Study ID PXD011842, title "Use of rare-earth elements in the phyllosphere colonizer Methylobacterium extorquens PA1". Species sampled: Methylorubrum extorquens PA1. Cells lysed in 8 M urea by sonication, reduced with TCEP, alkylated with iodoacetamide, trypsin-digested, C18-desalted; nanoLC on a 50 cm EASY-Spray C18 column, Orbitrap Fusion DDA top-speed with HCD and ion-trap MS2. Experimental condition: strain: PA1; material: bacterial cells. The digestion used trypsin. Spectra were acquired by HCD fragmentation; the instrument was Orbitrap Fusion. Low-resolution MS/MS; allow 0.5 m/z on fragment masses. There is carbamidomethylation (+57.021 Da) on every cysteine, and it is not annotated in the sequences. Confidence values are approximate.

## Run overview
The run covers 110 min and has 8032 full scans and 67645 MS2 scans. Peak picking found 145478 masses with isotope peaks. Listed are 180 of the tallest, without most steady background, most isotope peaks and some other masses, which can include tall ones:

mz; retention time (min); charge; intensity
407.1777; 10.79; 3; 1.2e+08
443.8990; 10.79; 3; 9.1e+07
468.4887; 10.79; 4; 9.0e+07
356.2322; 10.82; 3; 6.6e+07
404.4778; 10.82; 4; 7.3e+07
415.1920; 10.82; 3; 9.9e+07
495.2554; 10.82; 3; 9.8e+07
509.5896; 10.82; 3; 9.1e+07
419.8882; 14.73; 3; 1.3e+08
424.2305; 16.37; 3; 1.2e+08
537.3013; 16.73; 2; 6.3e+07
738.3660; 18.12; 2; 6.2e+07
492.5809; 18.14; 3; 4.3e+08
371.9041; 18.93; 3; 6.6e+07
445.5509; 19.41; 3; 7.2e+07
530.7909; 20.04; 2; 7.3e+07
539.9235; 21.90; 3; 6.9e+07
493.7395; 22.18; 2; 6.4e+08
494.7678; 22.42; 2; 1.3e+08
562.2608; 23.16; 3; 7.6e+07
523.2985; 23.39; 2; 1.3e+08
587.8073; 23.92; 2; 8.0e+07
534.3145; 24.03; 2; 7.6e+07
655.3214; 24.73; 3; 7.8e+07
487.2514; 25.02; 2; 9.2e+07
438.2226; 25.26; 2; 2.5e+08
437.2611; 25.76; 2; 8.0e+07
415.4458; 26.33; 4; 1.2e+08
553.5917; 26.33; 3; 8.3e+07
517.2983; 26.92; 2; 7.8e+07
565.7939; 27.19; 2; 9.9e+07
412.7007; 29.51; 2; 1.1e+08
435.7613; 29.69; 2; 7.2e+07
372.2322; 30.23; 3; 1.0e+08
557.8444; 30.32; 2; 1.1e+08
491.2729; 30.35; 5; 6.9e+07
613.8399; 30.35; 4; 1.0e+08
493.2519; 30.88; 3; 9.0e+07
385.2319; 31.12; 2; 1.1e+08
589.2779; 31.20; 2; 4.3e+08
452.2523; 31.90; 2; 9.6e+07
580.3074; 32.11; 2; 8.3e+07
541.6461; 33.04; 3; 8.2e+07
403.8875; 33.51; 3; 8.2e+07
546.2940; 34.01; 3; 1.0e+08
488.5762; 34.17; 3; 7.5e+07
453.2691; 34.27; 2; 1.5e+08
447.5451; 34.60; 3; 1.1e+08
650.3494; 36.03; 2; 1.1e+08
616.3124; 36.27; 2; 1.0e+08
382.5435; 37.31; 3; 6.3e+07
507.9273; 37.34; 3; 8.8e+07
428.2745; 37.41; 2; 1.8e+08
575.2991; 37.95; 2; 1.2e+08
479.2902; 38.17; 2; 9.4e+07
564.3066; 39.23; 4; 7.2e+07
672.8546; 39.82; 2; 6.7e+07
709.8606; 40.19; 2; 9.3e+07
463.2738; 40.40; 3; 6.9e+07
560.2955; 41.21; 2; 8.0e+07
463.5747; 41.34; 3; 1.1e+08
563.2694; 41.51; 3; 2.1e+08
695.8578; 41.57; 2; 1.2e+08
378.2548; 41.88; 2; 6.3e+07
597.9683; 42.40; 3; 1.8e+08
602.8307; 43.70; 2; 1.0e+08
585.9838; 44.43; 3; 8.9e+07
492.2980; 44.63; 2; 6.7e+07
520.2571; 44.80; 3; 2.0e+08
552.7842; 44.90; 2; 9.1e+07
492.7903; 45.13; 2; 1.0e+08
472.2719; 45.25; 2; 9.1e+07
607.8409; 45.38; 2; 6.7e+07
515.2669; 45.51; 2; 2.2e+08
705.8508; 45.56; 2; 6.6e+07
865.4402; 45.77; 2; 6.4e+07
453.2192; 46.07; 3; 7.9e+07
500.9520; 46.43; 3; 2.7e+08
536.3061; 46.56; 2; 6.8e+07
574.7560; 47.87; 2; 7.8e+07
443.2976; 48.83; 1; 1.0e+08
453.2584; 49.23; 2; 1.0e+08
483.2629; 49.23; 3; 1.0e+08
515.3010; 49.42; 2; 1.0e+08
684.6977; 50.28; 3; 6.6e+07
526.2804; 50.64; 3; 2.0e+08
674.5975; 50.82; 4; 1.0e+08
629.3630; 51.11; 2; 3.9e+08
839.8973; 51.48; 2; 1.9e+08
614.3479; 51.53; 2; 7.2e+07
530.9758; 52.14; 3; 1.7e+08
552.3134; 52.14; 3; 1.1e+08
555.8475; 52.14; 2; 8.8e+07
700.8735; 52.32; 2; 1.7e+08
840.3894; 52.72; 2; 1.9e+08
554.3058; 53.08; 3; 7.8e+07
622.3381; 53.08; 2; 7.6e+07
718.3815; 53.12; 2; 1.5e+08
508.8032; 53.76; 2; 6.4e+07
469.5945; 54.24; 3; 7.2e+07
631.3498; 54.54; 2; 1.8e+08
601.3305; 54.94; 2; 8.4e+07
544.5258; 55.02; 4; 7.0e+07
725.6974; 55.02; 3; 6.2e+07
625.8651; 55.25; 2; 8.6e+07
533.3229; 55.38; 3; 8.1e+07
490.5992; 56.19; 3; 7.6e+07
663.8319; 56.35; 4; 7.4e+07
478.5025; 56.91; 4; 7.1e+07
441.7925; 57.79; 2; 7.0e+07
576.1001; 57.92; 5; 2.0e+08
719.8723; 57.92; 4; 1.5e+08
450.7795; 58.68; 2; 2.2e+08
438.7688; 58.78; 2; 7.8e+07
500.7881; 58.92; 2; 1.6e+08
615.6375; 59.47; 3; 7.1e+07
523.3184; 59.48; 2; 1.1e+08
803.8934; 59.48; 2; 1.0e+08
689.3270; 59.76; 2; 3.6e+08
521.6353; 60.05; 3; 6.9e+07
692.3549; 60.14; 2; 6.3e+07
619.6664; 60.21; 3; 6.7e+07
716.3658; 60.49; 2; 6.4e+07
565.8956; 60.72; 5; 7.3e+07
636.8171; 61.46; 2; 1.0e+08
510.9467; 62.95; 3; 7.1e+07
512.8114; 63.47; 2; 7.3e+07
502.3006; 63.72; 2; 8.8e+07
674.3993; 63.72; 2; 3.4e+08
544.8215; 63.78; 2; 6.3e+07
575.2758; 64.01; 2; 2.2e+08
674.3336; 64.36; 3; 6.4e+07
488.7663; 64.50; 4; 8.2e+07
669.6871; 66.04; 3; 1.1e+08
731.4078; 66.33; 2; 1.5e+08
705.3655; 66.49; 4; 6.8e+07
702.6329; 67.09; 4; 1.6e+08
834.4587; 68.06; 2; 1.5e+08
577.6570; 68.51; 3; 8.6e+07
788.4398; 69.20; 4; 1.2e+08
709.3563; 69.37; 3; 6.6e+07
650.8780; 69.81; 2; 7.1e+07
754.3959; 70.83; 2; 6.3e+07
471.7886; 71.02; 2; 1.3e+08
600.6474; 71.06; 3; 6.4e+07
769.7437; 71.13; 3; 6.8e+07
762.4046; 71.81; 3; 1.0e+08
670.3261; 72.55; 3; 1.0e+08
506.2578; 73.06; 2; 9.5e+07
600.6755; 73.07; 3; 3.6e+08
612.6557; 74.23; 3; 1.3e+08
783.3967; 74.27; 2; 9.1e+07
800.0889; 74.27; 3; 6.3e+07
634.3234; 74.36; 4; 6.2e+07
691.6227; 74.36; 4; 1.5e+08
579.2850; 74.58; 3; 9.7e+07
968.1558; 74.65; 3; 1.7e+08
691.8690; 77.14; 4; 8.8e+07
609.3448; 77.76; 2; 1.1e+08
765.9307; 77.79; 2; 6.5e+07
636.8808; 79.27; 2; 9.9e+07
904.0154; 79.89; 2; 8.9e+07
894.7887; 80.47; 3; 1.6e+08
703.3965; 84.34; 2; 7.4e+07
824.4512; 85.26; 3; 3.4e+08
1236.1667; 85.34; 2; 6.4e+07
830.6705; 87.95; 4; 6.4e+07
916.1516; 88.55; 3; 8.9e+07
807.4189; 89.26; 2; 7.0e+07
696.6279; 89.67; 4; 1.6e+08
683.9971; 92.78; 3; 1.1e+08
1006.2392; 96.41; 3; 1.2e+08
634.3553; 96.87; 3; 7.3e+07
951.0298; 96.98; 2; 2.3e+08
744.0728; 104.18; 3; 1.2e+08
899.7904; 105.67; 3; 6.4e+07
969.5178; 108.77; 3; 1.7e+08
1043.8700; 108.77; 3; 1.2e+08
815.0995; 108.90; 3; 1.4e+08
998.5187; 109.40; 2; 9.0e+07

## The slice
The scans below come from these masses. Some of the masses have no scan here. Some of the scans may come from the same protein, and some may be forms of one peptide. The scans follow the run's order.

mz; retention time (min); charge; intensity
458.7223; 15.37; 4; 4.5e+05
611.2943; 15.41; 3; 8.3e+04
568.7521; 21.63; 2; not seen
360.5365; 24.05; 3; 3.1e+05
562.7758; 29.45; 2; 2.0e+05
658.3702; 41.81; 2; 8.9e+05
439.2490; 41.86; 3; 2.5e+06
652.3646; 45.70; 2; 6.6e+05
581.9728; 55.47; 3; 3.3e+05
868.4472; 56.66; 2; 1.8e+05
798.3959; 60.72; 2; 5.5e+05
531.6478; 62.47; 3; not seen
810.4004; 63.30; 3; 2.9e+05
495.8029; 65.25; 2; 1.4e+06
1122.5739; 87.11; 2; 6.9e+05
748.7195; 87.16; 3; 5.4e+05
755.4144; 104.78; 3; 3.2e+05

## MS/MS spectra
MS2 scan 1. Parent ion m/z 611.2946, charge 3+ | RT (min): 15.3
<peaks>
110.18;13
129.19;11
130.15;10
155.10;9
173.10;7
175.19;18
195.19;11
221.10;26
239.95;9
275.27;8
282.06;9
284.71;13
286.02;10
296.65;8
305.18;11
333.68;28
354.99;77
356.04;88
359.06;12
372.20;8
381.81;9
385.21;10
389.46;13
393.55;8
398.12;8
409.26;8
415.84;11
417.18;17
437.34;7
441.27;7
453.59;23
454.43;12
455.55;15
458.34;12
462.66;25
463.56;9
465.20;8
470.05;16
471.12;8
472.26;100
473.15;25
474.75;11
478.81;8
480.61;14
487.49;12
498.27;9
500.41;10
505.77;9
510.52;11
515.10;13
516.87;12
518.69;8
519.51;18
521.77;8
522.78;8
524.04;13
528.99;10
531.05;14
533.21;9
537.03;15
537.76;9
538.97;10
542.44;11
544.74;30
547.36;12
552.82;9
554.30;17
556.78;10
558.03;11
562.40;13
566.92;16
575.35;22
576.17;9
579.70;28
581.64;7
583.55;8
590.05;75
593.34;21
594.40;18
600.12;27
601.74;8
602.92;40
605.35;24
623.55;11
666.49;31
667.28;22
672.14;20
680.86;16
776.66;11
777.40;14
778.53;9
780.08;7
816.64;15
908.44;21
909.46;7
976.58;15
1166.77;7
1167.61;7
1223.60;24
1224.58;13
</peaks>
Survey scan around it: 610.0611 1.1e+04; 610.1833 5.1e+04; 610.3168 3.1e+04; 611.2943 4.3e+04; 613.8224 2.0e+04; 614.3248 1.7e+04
Candidates:
1) AENRPGPADEEGHPTVR - 99%
Protein: histidine kinase (KEC54_07005, A0AAX3WM78, Methylorubrum extorquens)
Peaks accounted for:
y4+: 472.26
y6+: 666.49
y4+ iso1: 473.15
b12+: 1223.60
b9+: 908.44
y1+: 175.19
b10++: 519.51
b13++: 680.86
y15++: 816.64
imm. H: 110.18
b5++: 284.71
b12+ iso1: 1224.58
a2+: 173.10
b15++: 780.08
b9+ iso1: 909.46

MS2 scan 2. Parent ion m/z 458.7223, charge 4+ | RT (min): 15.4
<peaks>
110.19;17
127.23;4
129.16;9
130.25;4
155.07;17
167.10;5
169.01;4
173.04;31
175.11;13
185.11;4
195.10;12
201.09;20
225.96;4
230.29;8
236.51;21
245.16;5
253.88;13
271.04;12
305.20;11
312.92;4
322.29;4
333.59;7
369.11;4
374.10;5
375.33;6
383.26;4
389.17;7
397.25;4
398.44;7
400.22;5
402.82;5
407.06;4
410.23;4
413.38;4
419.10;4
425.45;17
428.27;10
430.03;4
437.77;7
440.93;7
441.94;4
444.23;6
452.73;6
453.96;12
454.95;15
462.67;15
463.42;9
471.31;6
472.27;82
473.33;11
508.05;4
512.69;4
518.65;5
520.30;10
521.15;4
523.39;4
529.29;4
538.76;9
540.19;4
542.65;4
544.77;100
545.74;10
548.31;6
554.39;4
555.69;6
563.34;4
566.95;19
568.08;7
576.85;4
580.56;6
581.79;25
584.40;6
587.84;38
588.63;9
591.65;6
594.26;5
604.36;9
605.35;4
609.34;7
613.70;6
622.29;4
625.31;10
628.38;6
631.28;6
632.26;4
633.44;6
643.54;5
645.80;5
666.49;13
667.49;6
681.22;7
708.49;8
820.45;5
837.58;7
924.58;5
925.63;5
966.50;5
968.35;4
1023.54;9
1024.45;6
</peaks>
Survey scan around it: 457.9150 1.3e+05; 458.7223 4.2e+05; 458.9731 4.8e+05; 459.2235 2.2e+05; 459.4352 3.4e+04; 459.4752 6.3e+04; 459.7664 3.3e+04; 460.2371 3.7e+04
The same neutral mass as scan 1, in a different charge state and at about the same time. Shared peaks include that scan's y1+, y4+ and y6+.
Candidates:
1) AENRPGPADEEGHPTVR - 99%
Protein: histidine kinase (KEC54_07005, A0AAX3WM78, Methylorubrum extorquens)
Peaks accounted for:
y15+++: 544.77
y4+: 472.27
y16+++: 587.84
a2+: 173.04
b4++ or y4++: 236.51
b2+: 201.09
imm. H: 110.19
y8++: 462.67
b9++ or y13+++: 454.95
y1+: 175.11
y6+: 666.49
y4+ iso1: 473.33
y5++: 305.20
y9++ or b15+++: 520.30
b6+: 625.31
y11++: 604.36
y5+: 609.34
b4+: 471.31
y3+: 375.33
y6+ iso1: 667.49

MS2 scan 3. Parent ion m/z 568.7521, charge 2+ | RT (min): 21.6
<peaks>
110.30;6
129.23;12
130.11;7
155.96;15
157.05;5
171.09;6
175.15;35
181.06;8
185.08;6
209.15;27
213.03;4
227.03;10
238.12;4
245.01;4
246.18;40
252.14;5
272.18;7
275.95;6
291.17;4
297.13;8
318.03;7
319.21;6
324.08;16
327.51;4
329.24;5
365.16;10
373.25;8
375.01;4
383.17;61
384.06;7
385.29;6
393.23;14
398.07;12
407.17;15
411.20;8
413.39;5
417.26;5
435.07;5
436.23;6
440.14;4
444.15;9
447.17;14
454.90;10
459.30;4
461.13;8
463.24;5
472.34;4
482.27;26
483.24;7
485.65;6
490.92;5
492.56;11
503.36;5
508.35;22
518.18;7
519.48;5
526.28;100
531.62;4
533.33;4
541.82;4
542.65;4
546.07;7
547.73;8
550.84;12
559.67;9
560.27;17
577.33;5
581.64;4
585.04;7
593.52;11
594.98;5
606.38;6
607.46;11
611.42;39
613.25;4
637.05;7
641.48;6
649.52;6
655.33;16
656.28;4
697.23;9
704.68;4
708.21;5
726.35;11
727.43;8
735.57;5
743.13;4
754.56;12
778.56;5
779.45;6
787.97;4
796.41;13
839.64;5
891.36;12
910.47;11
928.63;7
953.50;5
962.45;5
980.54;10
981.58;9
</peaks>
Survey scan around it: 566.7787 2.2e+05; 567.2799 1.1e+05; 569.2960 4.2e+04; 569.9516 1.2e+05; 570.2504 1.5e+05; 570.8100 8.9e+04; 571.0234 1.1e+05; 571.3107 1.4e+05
Candidates:
1) [-17.0265]-QPDSDEVHAR - 99%
Protein: histidine kinase (KEC54_07005, A0AAX3WM78, Methylorubrum extorquens)
Peaks accounted for:
b5+: 526.28
y3+: 383.17
y2+: 246.18
y5+: 611.42
y1+: 175.15
b2+: 209.15
y4+: 482.27
b6+: 655.33
b3+: 324.08
y7++: 407.17
b4-H2O+: 393.23
y7-NH3+: 796.41
b7+: 754.56
b8+: 891.36
y8-H2O+: 910.47
y6+: 726.35
y3-H2O+: 365.16
parent-H2O++: 559.67
a2+: 181.06
b4+: 411.20
y4+ iso1: 483.24
y3+ iso1: 384.06
b9+: 962.45
b6+ iso1: 656.28

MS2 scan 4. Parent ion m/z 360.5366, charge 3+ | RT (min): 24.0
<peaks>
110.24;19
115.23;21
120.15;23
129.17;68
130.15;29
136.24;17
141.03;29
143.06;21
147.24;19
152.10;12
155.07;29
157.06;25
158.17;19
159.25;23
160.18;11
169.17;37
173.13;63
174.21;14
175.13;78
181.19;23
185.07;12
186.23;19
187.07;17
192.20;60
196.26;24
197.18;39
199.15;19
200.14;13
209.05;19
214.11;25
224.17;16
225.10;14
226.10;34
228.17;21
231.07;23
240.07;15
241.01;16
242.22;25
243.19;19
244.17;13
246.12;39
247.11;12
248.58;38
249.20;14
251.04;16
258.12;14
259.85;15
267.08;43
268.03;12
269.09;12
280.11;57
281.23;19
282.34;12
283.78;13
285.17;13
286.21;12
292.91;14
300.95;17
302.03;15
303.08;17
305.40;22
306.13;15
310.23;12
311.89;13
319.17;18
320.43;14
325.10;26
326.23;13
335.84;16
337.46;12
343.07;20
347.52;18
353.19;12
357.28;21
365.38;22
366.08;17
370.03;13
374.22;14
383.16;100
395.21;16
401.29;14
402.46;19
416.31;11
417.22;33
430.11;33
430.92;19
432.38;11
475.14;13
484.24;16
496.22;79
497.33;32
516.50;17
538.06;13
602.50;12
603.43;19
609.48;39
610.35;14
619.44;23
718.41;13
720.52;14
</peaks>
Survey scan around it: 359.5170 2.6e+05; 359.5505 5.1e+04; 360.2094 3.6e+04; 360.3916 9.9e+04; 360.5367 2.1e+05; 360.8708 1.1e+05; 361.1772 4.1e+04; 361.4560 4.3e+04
Candidates:
1) ENVQILHAR - 95%
Protein: Glycosyltransferase family 4 protein (KEC54_09310, A0AAX3WNB9, Methylorubrum extorquens)
Peaks accounted for:
y3+: 383.16
y4+: 496.22
y1+: 175.13
y3++: 192.20
y5+: 609.48
y2+: 246.12
y4++: 248.58
b2-H2O+: 226.10
y4+ iso1: 497.33
b3-H2O+: 325.10
y1-H2O+: 157.06
y5++: 305.40
b3+: 343.07
y5+ iso1: 610.35

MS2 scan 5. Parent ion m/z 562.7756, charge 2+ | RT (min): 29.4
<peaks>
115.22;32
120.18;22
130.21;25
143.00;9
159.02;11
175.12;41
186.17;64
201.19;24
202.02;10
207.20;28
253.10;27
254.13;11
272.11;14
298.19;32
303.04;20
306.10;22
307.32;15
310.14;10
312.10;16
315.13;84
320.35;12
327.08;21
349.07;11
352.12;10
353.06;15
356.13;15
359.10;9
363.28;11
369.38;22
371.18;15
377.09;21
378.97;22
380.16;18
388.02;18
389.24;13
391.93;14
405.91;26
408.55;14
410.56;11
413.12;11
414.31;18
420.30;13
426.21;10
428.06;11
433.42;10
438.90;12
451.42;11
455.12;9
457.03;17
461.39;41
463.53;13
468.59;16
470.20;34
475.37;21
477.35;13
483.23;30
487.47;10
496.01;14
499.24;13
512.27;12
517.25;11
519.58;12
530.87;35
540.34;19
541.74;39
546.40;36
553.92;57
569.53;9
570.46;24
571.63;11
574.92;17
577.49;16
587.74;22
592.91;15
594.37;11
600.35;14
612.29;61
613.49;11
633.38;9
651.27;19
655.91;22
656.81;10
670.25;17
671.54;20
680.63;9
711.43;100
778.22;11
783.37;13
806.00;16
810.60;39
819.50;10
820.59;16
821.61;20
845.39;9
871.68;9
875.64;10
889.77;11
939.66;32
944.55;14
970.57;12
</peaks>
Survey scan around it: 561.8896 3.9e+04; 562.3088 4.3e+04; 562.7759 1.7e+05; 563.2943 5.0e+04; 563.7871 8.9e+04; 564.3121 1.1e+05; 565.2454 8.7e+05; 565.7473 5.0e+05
Candidates:
1) [+43.0058]-AAEVVENGHR - 90%
Protein: DUF1134 domain-containing protein (KEC54_10165, A0AAX3WK94, Methylorubrum extorquens)
Peaks accounted for:
y6+: 711.43
b3+: 315.13
b2+: 186.17
y5+: 612.29
parent-H2O++: 553.92
y1+: 175.12
y7+: 810.60
y8++: 470.20
y8+: 939.66
b1+: 115.22
y4+: 483.23
y3+: 369.38
b4+: 414.31
y2+: 312.10

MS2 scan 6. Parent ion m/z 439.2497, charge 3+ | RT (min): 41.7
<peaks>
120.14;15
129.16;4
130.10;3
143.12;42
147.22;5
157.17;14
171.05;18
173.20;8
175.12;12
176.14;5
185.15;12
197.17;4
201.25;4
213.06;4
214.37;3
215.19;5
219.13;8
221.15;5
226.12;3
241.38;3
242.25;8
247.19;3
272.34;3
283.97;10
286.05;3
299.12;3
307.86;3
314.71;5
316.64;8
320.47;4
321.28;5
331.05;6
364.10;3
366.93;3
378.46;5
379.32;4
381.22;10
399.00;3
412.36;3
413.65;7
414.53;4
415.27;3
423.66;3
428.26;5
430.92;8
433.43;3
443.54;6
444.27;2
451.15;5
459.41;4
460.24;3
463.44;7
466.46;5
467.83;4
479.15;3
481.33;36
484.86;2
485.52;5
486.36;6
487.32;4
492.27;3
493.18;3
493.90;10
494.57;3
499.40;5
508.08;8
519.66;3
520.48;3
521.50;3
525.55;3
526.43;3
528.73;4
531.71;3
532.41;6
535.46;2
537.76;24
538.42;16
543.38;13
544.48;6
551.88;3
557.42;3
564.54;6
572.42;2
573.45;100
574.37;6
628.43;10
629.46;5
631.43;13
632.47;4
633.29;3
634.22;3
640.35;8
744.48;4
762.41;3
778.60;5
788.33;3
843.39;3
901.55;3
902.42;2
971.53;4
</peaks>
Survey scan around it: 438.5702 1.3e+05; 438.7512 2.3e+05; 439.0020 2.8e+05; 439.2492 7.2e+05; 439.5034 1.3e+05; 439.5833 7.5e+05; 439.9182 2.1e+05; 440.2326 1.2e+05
Candidates:
1) GLALTVEEATRR - 99%
Protein: DUF1134 domain-containing protein (KEC54_10165, A0AAX3WK94, Methylorubrum extorquens)
Peaks accounted for:
y10++: 573.45
a2+: 143.12
y8++: 481.33
y9++: 537.76
b2+: 171.05
y1-H2O+: 157.17
y1+: 175.12
y6++: 381.22
y5++: 316.64
b3+: 242.25

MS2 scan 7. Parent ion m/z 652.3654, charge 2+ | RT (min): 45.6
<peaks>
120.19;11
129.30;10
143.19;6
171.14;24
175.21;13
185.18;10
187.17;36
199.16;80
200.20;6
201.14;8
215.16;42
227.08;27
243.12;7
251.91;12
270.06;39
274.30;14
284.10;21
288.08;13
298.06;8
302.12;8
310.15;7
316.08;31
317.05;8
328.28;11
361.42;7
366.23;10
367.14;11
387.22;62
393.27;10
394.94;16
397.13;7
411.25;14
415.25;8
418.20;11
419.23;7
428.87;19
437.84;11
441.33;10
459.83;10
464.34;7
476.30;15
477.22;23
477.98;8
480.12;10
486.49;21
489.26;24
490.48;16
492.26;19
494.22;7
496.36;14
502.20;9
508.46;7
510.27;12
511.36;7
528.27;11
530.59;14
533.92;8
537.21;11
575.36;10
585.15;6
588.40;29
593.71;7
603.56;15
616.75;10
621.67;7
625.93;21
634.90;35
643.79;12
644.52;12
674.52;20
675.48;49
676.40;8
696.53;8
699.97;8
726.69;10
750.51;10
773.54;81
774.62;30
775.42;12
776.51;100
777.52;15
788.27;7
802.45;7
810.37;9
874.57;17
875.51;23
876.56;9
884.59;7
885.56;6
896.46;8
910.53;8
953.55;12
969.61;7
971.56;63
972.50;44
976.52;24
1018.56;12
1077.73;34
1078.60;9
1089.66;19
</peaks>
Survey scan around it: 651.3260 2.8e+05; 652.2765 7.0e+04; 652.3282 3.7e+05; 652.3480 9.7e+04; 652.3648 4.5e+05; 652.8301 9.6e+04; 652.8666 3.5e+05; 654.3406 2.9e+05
Candidates:
1) LLTTVTSVANER - 99%
Protein: histidine kinase (KEC54_07005, A0AAX3WM78, Methylorubrum extorquens)
Peaks accounted for:
y7+: 776.51
a2+: 199.16
y6+: 675.48
y10+: 1077.73
y5+: 588.40
b2+: 227.08
y4+: 489.26
y9+: 976.52
y8+: 875.51
y7+ iso1: 777.52
b4-H2O+: 411.25
y1+: 175.21
b5-H2O+: 510.27
y3+: 418.20
b5+: 528.27
b3+: 328.28
y10+ iso1: 1078.60
y8+ iso1: 876.56
y6+ iso1: 676.40
b3-H2O+: 310.15

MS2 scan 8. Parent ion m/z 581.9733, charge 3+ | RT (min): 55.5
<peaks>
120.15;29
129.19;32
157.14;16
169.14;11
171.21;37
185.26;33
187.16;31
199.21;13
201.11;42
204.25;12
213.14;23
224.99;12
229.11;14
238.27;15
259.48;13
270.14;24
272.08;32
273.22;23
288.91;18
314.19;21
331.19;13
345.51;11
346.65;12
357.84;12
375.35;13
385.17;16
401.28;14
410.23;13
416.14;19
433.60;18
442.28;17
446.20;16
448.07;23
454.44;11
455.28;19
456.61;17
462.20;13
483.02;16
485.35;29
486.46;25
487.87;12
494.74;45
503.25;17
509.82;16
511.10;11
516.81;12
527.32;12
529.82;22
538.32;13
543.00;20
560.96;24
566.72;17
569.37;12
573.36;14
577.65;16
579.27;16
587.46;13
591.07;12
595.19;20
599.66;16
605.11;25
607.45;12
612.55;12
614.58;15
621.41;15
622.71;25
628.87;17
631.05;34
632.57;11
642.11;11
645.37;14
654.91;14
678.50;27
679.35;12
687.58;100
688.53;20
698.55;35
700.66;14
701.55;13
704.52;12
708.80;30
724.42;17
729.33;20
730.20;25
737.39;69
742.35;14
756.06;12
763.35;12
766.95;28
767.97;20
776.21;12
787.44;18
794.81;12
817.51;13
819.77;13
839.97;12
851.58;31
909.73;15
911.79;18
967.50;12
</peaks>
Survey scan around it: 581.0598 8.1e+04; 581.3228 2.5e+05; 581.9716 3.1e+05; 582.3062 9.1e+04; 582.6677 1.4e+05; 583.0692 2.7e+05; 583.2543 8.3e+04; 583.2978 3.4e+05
Candidates:
1) GDVVIANSHYTADLIR - 99%
Protein: Glycosyltransferase family 4 protein (KEC54_09310, A0AAX3WNB9, Methylorubrum extorquens)
Peaks accounted for:
y12++: 687.58
y13++: 737.39
y8++: 494.74
y3++: 201.11
y11++: 631.05
b3+: 272.08
y7+: 851.58
b11++: 579.27
y3+: 401.28
y5+: 587.46

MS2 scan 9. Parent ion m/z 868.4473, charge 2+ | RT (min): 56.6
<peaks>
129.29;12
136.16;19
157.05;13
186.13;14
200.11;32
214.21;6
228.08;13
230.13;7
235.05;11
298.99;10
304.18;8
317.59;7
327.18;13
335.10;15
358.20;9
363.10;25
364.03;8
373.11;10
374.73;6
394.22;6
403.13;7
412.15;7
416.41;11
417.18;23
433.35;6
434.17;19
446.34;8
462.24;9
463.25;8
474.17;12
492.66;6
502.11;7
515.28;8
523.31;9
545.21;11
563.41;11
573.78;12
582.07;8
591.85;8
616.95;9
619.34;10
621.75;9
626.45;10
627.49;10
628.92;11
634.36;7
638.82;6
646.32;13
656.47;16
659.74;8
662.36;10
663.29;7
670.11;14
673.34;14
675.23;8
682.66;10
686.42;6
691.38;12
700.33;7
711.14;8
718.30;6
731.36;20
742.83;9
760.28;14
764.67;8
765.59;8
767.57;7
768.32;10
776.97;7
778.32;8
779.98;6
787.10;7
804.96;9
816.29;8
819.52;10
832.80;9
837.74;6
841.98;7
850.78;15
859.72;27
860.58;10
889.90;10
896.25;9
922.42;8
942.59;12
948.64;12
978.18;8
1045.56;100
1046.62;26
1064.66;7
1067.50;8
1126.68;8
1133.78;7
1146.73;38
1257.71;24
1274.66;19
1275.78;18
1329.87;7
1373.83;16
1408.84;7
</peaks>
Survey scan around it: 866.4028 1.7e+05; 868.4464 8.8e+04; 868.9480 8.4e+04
Candidates:
1) GAAYVQTPETTSLIER - 99%
Protein: Carbon-nitrogen hydrolase family protein (KEC54_18065, A0AAX3WA97, Methylorubrum extorquens)
Peaks accounted for:
y9+: 1045.56
y10+: 1146.73
b3+: 200.11
parent-H2O++: 859.72
y9+ iso1: 1046.62
b4+: 363.10
y11-NH3+: 1257.71
y3+: 417.18
y11+: 1274.66
a5+: 434.17
imm. Y: 136.16
y11+ iso1: 1275.78
y12+: 1373.83
a4+: 335.10
b7-H2O+: 673.34
y1-H2O+: 157.05
b2+: 129.29
y8+: 948.64
b7+: 691.38
y10++: 573.78
y7+: 819.52
y9++: 523.31
b5+: 462.24
y2+: 304.18
b4+ iso1: 364.03
y6-H2O+: 700.33
y6+: 718.30

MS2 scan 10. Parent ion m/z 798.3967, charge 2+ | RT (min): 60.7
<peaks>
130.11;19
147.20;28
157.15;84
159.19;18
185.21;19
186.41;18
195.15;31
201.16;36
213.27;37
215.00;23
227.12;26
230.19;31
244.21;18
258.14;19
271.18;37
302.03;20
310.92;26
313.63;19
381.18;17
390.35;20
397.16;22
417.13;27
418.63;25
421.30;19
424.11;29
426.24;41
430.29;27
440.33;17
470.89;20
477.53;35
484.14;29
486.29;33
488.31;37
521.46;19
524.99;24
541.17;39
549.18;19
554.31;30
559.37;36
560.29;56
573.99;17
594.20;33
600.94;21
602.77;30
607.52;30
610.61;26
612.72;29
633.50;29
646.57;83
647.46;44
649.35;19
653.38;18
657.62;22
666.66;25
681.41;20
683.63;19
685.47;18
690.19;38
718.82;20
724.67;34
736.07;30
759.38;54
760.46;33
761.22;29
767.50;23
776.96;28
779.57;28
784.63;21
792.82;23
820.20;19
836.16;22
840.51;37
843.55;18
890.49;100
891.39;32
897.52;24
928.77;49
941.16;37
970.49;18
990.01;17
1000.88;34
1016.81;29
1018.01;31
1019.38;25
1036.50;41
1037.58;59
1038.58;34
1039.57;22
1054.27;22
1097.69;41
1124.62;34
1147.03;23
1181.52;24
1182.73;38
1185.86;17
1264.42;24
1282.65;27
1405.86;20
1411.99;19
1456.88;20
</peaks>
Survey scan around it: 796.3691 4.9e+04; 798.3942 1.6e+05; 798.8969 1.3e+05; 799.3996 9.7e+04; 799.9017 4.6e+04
Candidates:
1) AIETGSFMISAAQGGR - 99%
Protein: Carbon-nitrogen hydrolase family protein (KEC54_18065, A0AAX3WA97, Methylorubrum extorquens)
Peaks accounted for:
y9+: 890.49
a2+ or y1-H2O+: 157.15
y7+: 646.57
y10+: 1037.58
y8+: 759.38
y7+ iso1: 647.46
y5+: 488.31
y3-H2O+: 271.18
y6+ or b6+: 559.37
y11+: 1124.62
y10+ iso1: 1038.58
y8+ iso1: 760.46
y9+ iso1: 891.39
y13+: 1282.65
y12+: 1181.52
b2+: 185.21

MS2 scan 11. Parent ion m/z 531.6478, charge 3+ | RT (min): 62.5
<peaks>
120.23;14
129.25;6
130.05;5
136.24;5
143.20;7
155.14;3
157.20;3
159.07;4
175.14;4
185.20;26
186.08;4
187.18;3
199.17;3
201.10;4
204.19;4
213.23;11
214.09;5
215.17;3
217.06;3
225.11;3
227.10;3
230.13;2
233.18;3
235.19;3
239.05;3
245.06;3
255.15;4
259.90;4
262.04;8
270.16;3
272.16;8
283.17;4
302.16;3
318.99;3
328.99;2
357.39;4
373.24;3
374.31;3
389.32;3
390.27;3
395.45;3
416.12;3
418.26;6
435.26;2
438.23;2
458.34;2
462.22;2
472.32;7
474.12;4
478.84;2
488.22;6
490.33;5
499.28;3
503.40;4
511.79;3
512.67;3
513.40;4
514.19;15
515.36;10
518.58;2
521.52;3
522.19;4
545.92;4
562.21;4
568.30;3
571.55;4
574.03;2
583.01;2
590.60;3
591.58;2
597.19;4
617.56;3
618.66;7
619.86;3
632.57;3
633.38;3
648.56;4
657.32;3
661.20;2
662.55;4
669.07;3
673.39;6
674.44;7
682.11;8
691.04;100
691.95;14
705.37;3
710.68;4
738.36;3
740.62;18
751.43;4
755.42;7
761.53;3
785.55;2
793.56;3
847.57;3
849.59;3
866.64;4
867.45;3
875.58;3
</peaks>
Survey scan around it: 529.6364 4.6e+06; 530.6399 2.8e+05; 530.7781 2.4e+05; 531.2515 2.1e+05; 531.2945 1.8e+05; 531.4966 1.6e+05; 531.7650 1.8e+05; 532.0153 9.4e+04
Candidates:
1) LVGSLTRPPLTWPR - 99%
Protein: histidine kinase (KEC54_07005, A0AAX3WM78, Methylorubrum extorquens)
Peaks accounted for:
y12++: 691.04
a2+: 185.20
y13++: 740.62
b2+: 213.23
y2+: 272.16
imm. W: 159.07
y1+: 175.14
b3+: 270.16
y3+: 458.34

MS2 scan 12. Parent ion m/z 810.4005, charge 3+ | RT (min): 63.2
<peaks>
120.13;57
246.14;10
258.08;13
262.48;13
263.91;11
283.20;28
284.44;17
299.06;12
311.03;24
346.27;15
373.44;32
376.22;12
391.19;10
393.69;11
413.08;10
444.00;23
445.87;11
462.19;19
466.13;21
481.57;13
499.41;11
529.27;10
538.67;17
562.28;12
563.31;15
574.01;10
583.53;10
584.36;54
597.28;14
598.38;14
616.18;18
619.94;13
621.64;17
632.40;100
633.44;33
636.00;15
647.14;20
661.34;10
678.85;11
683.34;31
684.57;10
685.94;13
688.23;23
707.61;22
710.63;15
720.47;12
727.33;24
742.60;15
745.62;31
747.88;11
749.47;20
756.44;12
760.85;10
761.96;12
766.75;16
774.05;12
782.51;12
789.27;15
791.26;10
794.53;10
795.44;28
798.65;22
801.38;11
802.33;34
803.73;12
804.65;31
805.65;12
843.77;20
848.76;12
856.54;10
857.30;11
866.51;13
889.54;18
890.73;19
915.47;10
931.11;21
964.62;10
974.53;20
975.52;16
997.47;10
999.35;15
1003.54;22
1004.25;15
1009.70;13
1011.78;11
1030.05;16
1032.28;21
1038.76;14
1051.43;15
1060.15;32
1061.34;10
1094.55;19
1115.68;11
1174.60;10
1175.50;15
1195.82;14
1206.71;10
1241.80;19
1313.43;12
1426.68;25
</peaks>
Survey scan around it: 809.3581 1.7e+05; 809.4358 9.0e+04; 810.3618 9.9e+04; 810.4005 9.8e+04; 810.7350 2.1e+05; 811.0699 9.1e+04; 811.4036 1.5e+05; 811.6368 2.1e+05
Candidates:
1) FYTDRPEQGFGQNSGLGLSISR - 99%
Protein: histidine kinase (KEC54_07005, A0AAX3WM78, Methylorubrum extorquens)
Peaks accounted for:
y6+: 632.40
imm. F: 120.13
y8+: 802.33
y6+ iso1: 633.44
y7++: 373.44
y20++: 1060.15
b5+: 683.34
parent-H2O+++: 804.65
y7+: 745.62
a2+: 283.20
b12+: 1426.68
y10+: 1003.54
y4+: 462.19
b9+: 1094.55
y9+: 889.54
y19++: 1009.70
y15++: 760.85

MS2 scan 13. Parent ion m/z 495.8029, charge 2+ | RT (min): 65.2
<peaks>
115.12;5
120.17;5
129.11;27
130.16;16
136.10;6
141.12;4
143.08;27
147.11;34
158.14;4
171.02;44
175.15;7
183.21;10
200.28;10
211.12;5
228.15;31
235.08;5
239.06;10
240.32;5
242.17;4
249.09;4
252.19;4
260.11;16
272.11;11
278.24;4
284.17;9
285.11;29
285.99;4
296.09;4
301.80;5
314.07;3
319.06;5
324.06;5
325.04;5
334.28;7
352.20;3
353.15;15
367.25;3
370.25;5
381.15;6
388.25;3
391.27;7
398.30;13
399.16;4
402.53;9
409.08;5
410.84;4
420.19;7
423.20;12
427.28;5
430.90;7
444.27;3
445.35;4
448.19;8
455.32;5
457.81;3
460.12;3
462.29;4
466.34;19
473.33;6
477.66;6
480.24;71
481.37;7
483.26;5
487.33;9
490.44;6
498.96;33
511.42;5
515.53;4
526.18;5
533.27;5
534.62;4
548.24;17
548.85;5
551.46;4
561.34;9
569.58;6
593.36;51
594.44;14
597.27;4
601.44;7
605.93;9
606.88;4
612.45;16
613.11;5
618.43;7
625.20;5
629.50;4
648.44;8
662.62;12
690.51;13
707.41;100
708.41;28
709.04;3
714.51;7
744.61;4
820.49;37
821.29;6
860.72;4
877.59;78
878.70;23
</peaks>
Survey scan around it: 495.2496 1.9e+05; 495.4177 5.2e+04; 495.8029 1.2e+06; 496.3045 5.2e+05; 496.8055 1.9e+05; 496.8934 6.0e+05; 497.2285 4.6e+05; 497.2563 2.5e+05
Candidates:
1) LGINIGYLK - 99%
Protein: DUF1134 domain-containing protein (KEC54_10165, A0AAX3WK94, Methylorubrum extorquens)
Peaks accounted for:
y6+: 707.41
y8+: 877.59
y4+: 480.24
y5+: 593.36
b2+: 171.02
y7+: 820.49
y1+: 147.11
y6+ iso1: 708.41
a2+: 143.08
y1-H2O+: 129.11
y8+ iso1: 878.70
y2+: 260.11
y5+ iso1: 594.44
b4+: 398.30
y3+: 423.20
b3+: 284.17
y4+ iso1: 481.37
imm. Y: 136.10
b5+: 511.42
y2-H2O+: 242.17
b4+ iso1: 399.16

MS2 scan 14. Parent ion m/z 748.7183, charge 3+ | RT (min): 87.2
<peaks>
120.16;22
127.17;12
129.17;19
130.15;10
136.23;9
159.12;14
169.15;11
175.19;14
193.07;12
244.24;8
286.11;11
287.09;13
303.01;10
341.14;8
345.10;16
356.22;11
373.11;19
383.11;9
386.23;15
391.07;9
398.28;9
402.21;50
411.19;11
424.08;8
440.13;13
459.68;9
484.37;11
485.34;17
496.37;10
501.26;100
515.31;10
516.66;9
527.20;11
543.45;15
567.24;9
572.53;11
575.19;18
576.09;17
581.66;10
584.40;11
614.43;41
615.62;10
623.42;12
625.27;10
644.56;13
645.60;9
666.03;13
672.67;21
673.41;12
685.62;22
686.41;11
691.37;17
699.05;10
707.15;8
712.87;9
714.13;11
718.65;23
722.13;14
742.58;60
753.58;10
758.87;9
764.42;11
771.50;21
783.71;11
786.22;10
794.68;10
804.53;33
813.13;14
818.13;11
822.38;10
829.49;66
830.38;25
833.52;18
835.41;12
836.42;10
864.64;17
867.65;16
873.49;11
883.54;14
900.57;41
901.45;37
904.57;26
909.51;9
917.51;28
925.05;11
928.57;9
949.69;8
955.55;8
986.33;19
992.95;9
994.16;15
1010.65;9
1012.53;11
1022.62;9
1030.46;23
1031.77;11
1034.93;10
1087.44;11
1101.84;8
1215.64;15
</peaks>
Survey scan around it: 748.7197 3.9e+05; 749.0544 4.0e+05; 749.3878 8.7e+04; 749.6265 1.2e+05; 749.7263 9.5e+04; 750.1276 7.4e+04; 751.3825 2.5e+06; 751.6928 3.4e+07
Candidates:
1) WGEPNGYILGQEASGAIVGGLR - 99%
Protein: DUF1134 domain-containing protein (KEC54_10165, A0AAX3WK94, Methylorubrum extorquens)
Peaks accounted for:
y5+: 501.26
y9+: 829.49
y8+: 742.58
y4+: 402.21
y10+: 900.57
y6+: 614.43
b7+: 804.53
b8+: 917.51
y9+ iso1: 830.38
b9+: 1030.46
y7+: 685.62
b3+: 373.11
y3+ or a3+: 345.10
b11+: 1215.64
y1+: 175.19
imm. W: 159.12
b5+: 584.40
b9-H2O+ or y11-NH3+: 1012.53
b10+: 1087.44
y6+ iso1: 615.62
y11++: 515.31
b5-NH3+: 567.24
imm. Y: 136.23
b2+: 244.24

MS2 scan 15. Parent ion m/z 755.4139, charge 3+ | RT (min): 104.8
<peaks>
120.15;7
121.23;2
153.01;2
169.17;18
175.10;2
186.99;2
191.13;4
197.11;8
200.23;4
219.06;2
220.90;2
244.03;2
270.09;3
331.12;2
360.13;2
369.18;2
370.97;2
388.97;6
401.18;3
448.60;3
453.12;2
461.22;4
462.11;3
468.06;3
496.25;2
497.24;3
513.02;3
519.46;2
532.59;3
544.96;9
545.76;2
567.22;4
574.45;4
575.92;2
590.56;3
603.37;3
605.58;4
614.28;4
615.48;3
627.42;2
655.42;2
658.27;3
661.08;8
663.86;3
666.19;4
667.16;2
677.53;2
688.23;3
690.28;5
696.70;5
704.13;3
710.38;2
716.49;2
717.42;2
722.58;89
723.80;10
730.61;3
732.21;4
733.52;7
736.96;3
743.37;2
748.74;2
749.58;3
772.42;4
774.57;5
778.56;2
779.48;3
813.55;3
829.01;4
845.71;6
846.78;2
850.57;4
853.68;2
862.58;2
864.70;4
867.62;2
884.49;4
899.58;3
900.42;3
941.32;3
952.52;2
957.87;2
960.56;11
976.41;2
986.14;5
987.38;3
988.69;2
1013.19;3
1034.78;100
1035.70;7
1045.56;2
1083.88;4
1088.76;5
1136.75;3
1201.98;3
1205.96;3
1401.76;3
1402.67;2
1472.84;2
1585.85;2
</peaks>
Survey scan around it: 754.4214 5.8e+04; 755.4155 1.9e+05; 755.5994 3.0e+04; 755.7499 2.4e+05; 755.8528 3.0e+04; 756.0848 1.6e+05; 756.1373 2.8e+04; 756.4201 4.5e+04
Candidates:
1) VPPGDAAALAEALKDALSLGASAR - 99%
Protein: Glycosyltransferase family 4 protein (KEC54_09310, A0AAX3WNB9, Methylorubrum extorquens)
Peaks accounted for:
y22++: 1034.78
y23+++: 722.58
a2+: 169.17
y10+: 960.56
y11++: 544.96
y7+ or b8-H2O+: 661.08
b2+: 197.11
y11+: 1088.76
y21++: 986.14
y5+: 461.22
y17++: 829.01
y6+: 574.45
y18++: 864.70
b15++: 710.38
y1+: 175.10

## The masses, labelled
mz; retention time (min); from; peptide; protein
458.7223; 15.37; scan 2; AENRPGPADEEGHPTVR; histidine kinase (A0AAX3WM78)
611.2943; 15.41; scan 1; AENRPGPADEEGHPTVR; histidine kinase (A0AAX3WM78)
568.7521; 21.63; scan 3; [-17.0265]-QPDSDEVHAR; histidine kinase (A0AAX3WM78)
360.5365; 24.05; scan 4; ENVQILHAR; Glycosyltransferase family 4 protein (A0AAX3WNB9)
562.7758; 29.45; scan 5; [+43.0058]-AAEVVENGHR; DUF1134 domain-containing protein (A0AAX3WK94)
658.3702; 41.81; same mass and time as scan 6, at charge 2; GLALTVEEATRR; DUF1134 domain-containing protein (A0AAX3WK94)
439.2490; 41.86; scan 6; GLALTVEEATRR; DUF1134 domain-containing protein (A0AAX3WK94)
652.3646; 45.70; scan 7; LLTTVTSVANER; histidine kinase (A0AAX3WM78)
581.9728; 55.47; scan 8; GDVVIANSHYTADLIR; Glycosyltransferase family 4 protein (A0AAX3WNB9)
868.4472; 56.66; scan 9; GAAYVQTPETTSLIER; Carbon-nitrogen hydrolase family protein (A0AAX3WA97)
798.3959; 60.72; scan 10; AIETGSFMISAAQGGR; Carbon-nitrogen hydrolase family protein (A0AAX3WA97)
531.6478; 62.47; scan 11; LVGSLTRPPLTWPR; histidine kinase (A0AAX3WM78)
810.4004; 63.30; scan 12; FYTDRPEQGFGQNSGLGLSISR; histidine kinase (A0AAX3WM78)
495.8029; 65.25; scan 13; LGINIGYLK; DUF1134 domain-containing protein (A0AAX3WK94)
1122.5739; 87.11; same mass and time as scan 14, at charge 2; WGEPNGYILGQEASGAIVGGLR; DUF1134 domain-containing protein (A0AAX3WK94)
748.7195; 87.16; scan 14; WGEPNGYILGQEASGAIVGGLR; DUF1134 domain-containing protein (A0AAX3WK94)
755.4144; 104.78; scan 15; VPPGDAAALAEALKDALSLGASAR; Glycosyltransferase family 4 protein (A0AAX3WNB9)

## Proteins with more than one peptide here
- Scans 1, 2, 3, 7, 11 and 12: 5 peptides of histidine kinase (KEC54_07005, A0AAX3WM78, Methylorubrum extorquens). These scans cover residues 8-17, 24-37, 445-456, 543-564 and 576-592 of its 616 residues.
- Scans 4, 8 and 15: 3 peptides of Glycosyltransferase family 4 protein (KEC54_09310, A0AAX3WNB9, Methylorubrum extorquens). These scans cover residues 101-109, 153-168 and 349-372 of its 409 residues.
- Scans 5, 6, 13 and 14: 4 peptides of DUF1134 domain-containing protein (KEC54_10165, A0AAX3WK94, Methylorubrum extorquens). These scans cover residues 50-59, 67-100 and 187-195 of its 205 residues.
- Scans 9 and 10: 2 peptides of Carbon-nitrogen hydrolase family protein (KEC54_18065, A0AAX3WA97, Methylorubrum extorquens). These scans cover residues 41-56 and 204-219 of its 281 residues.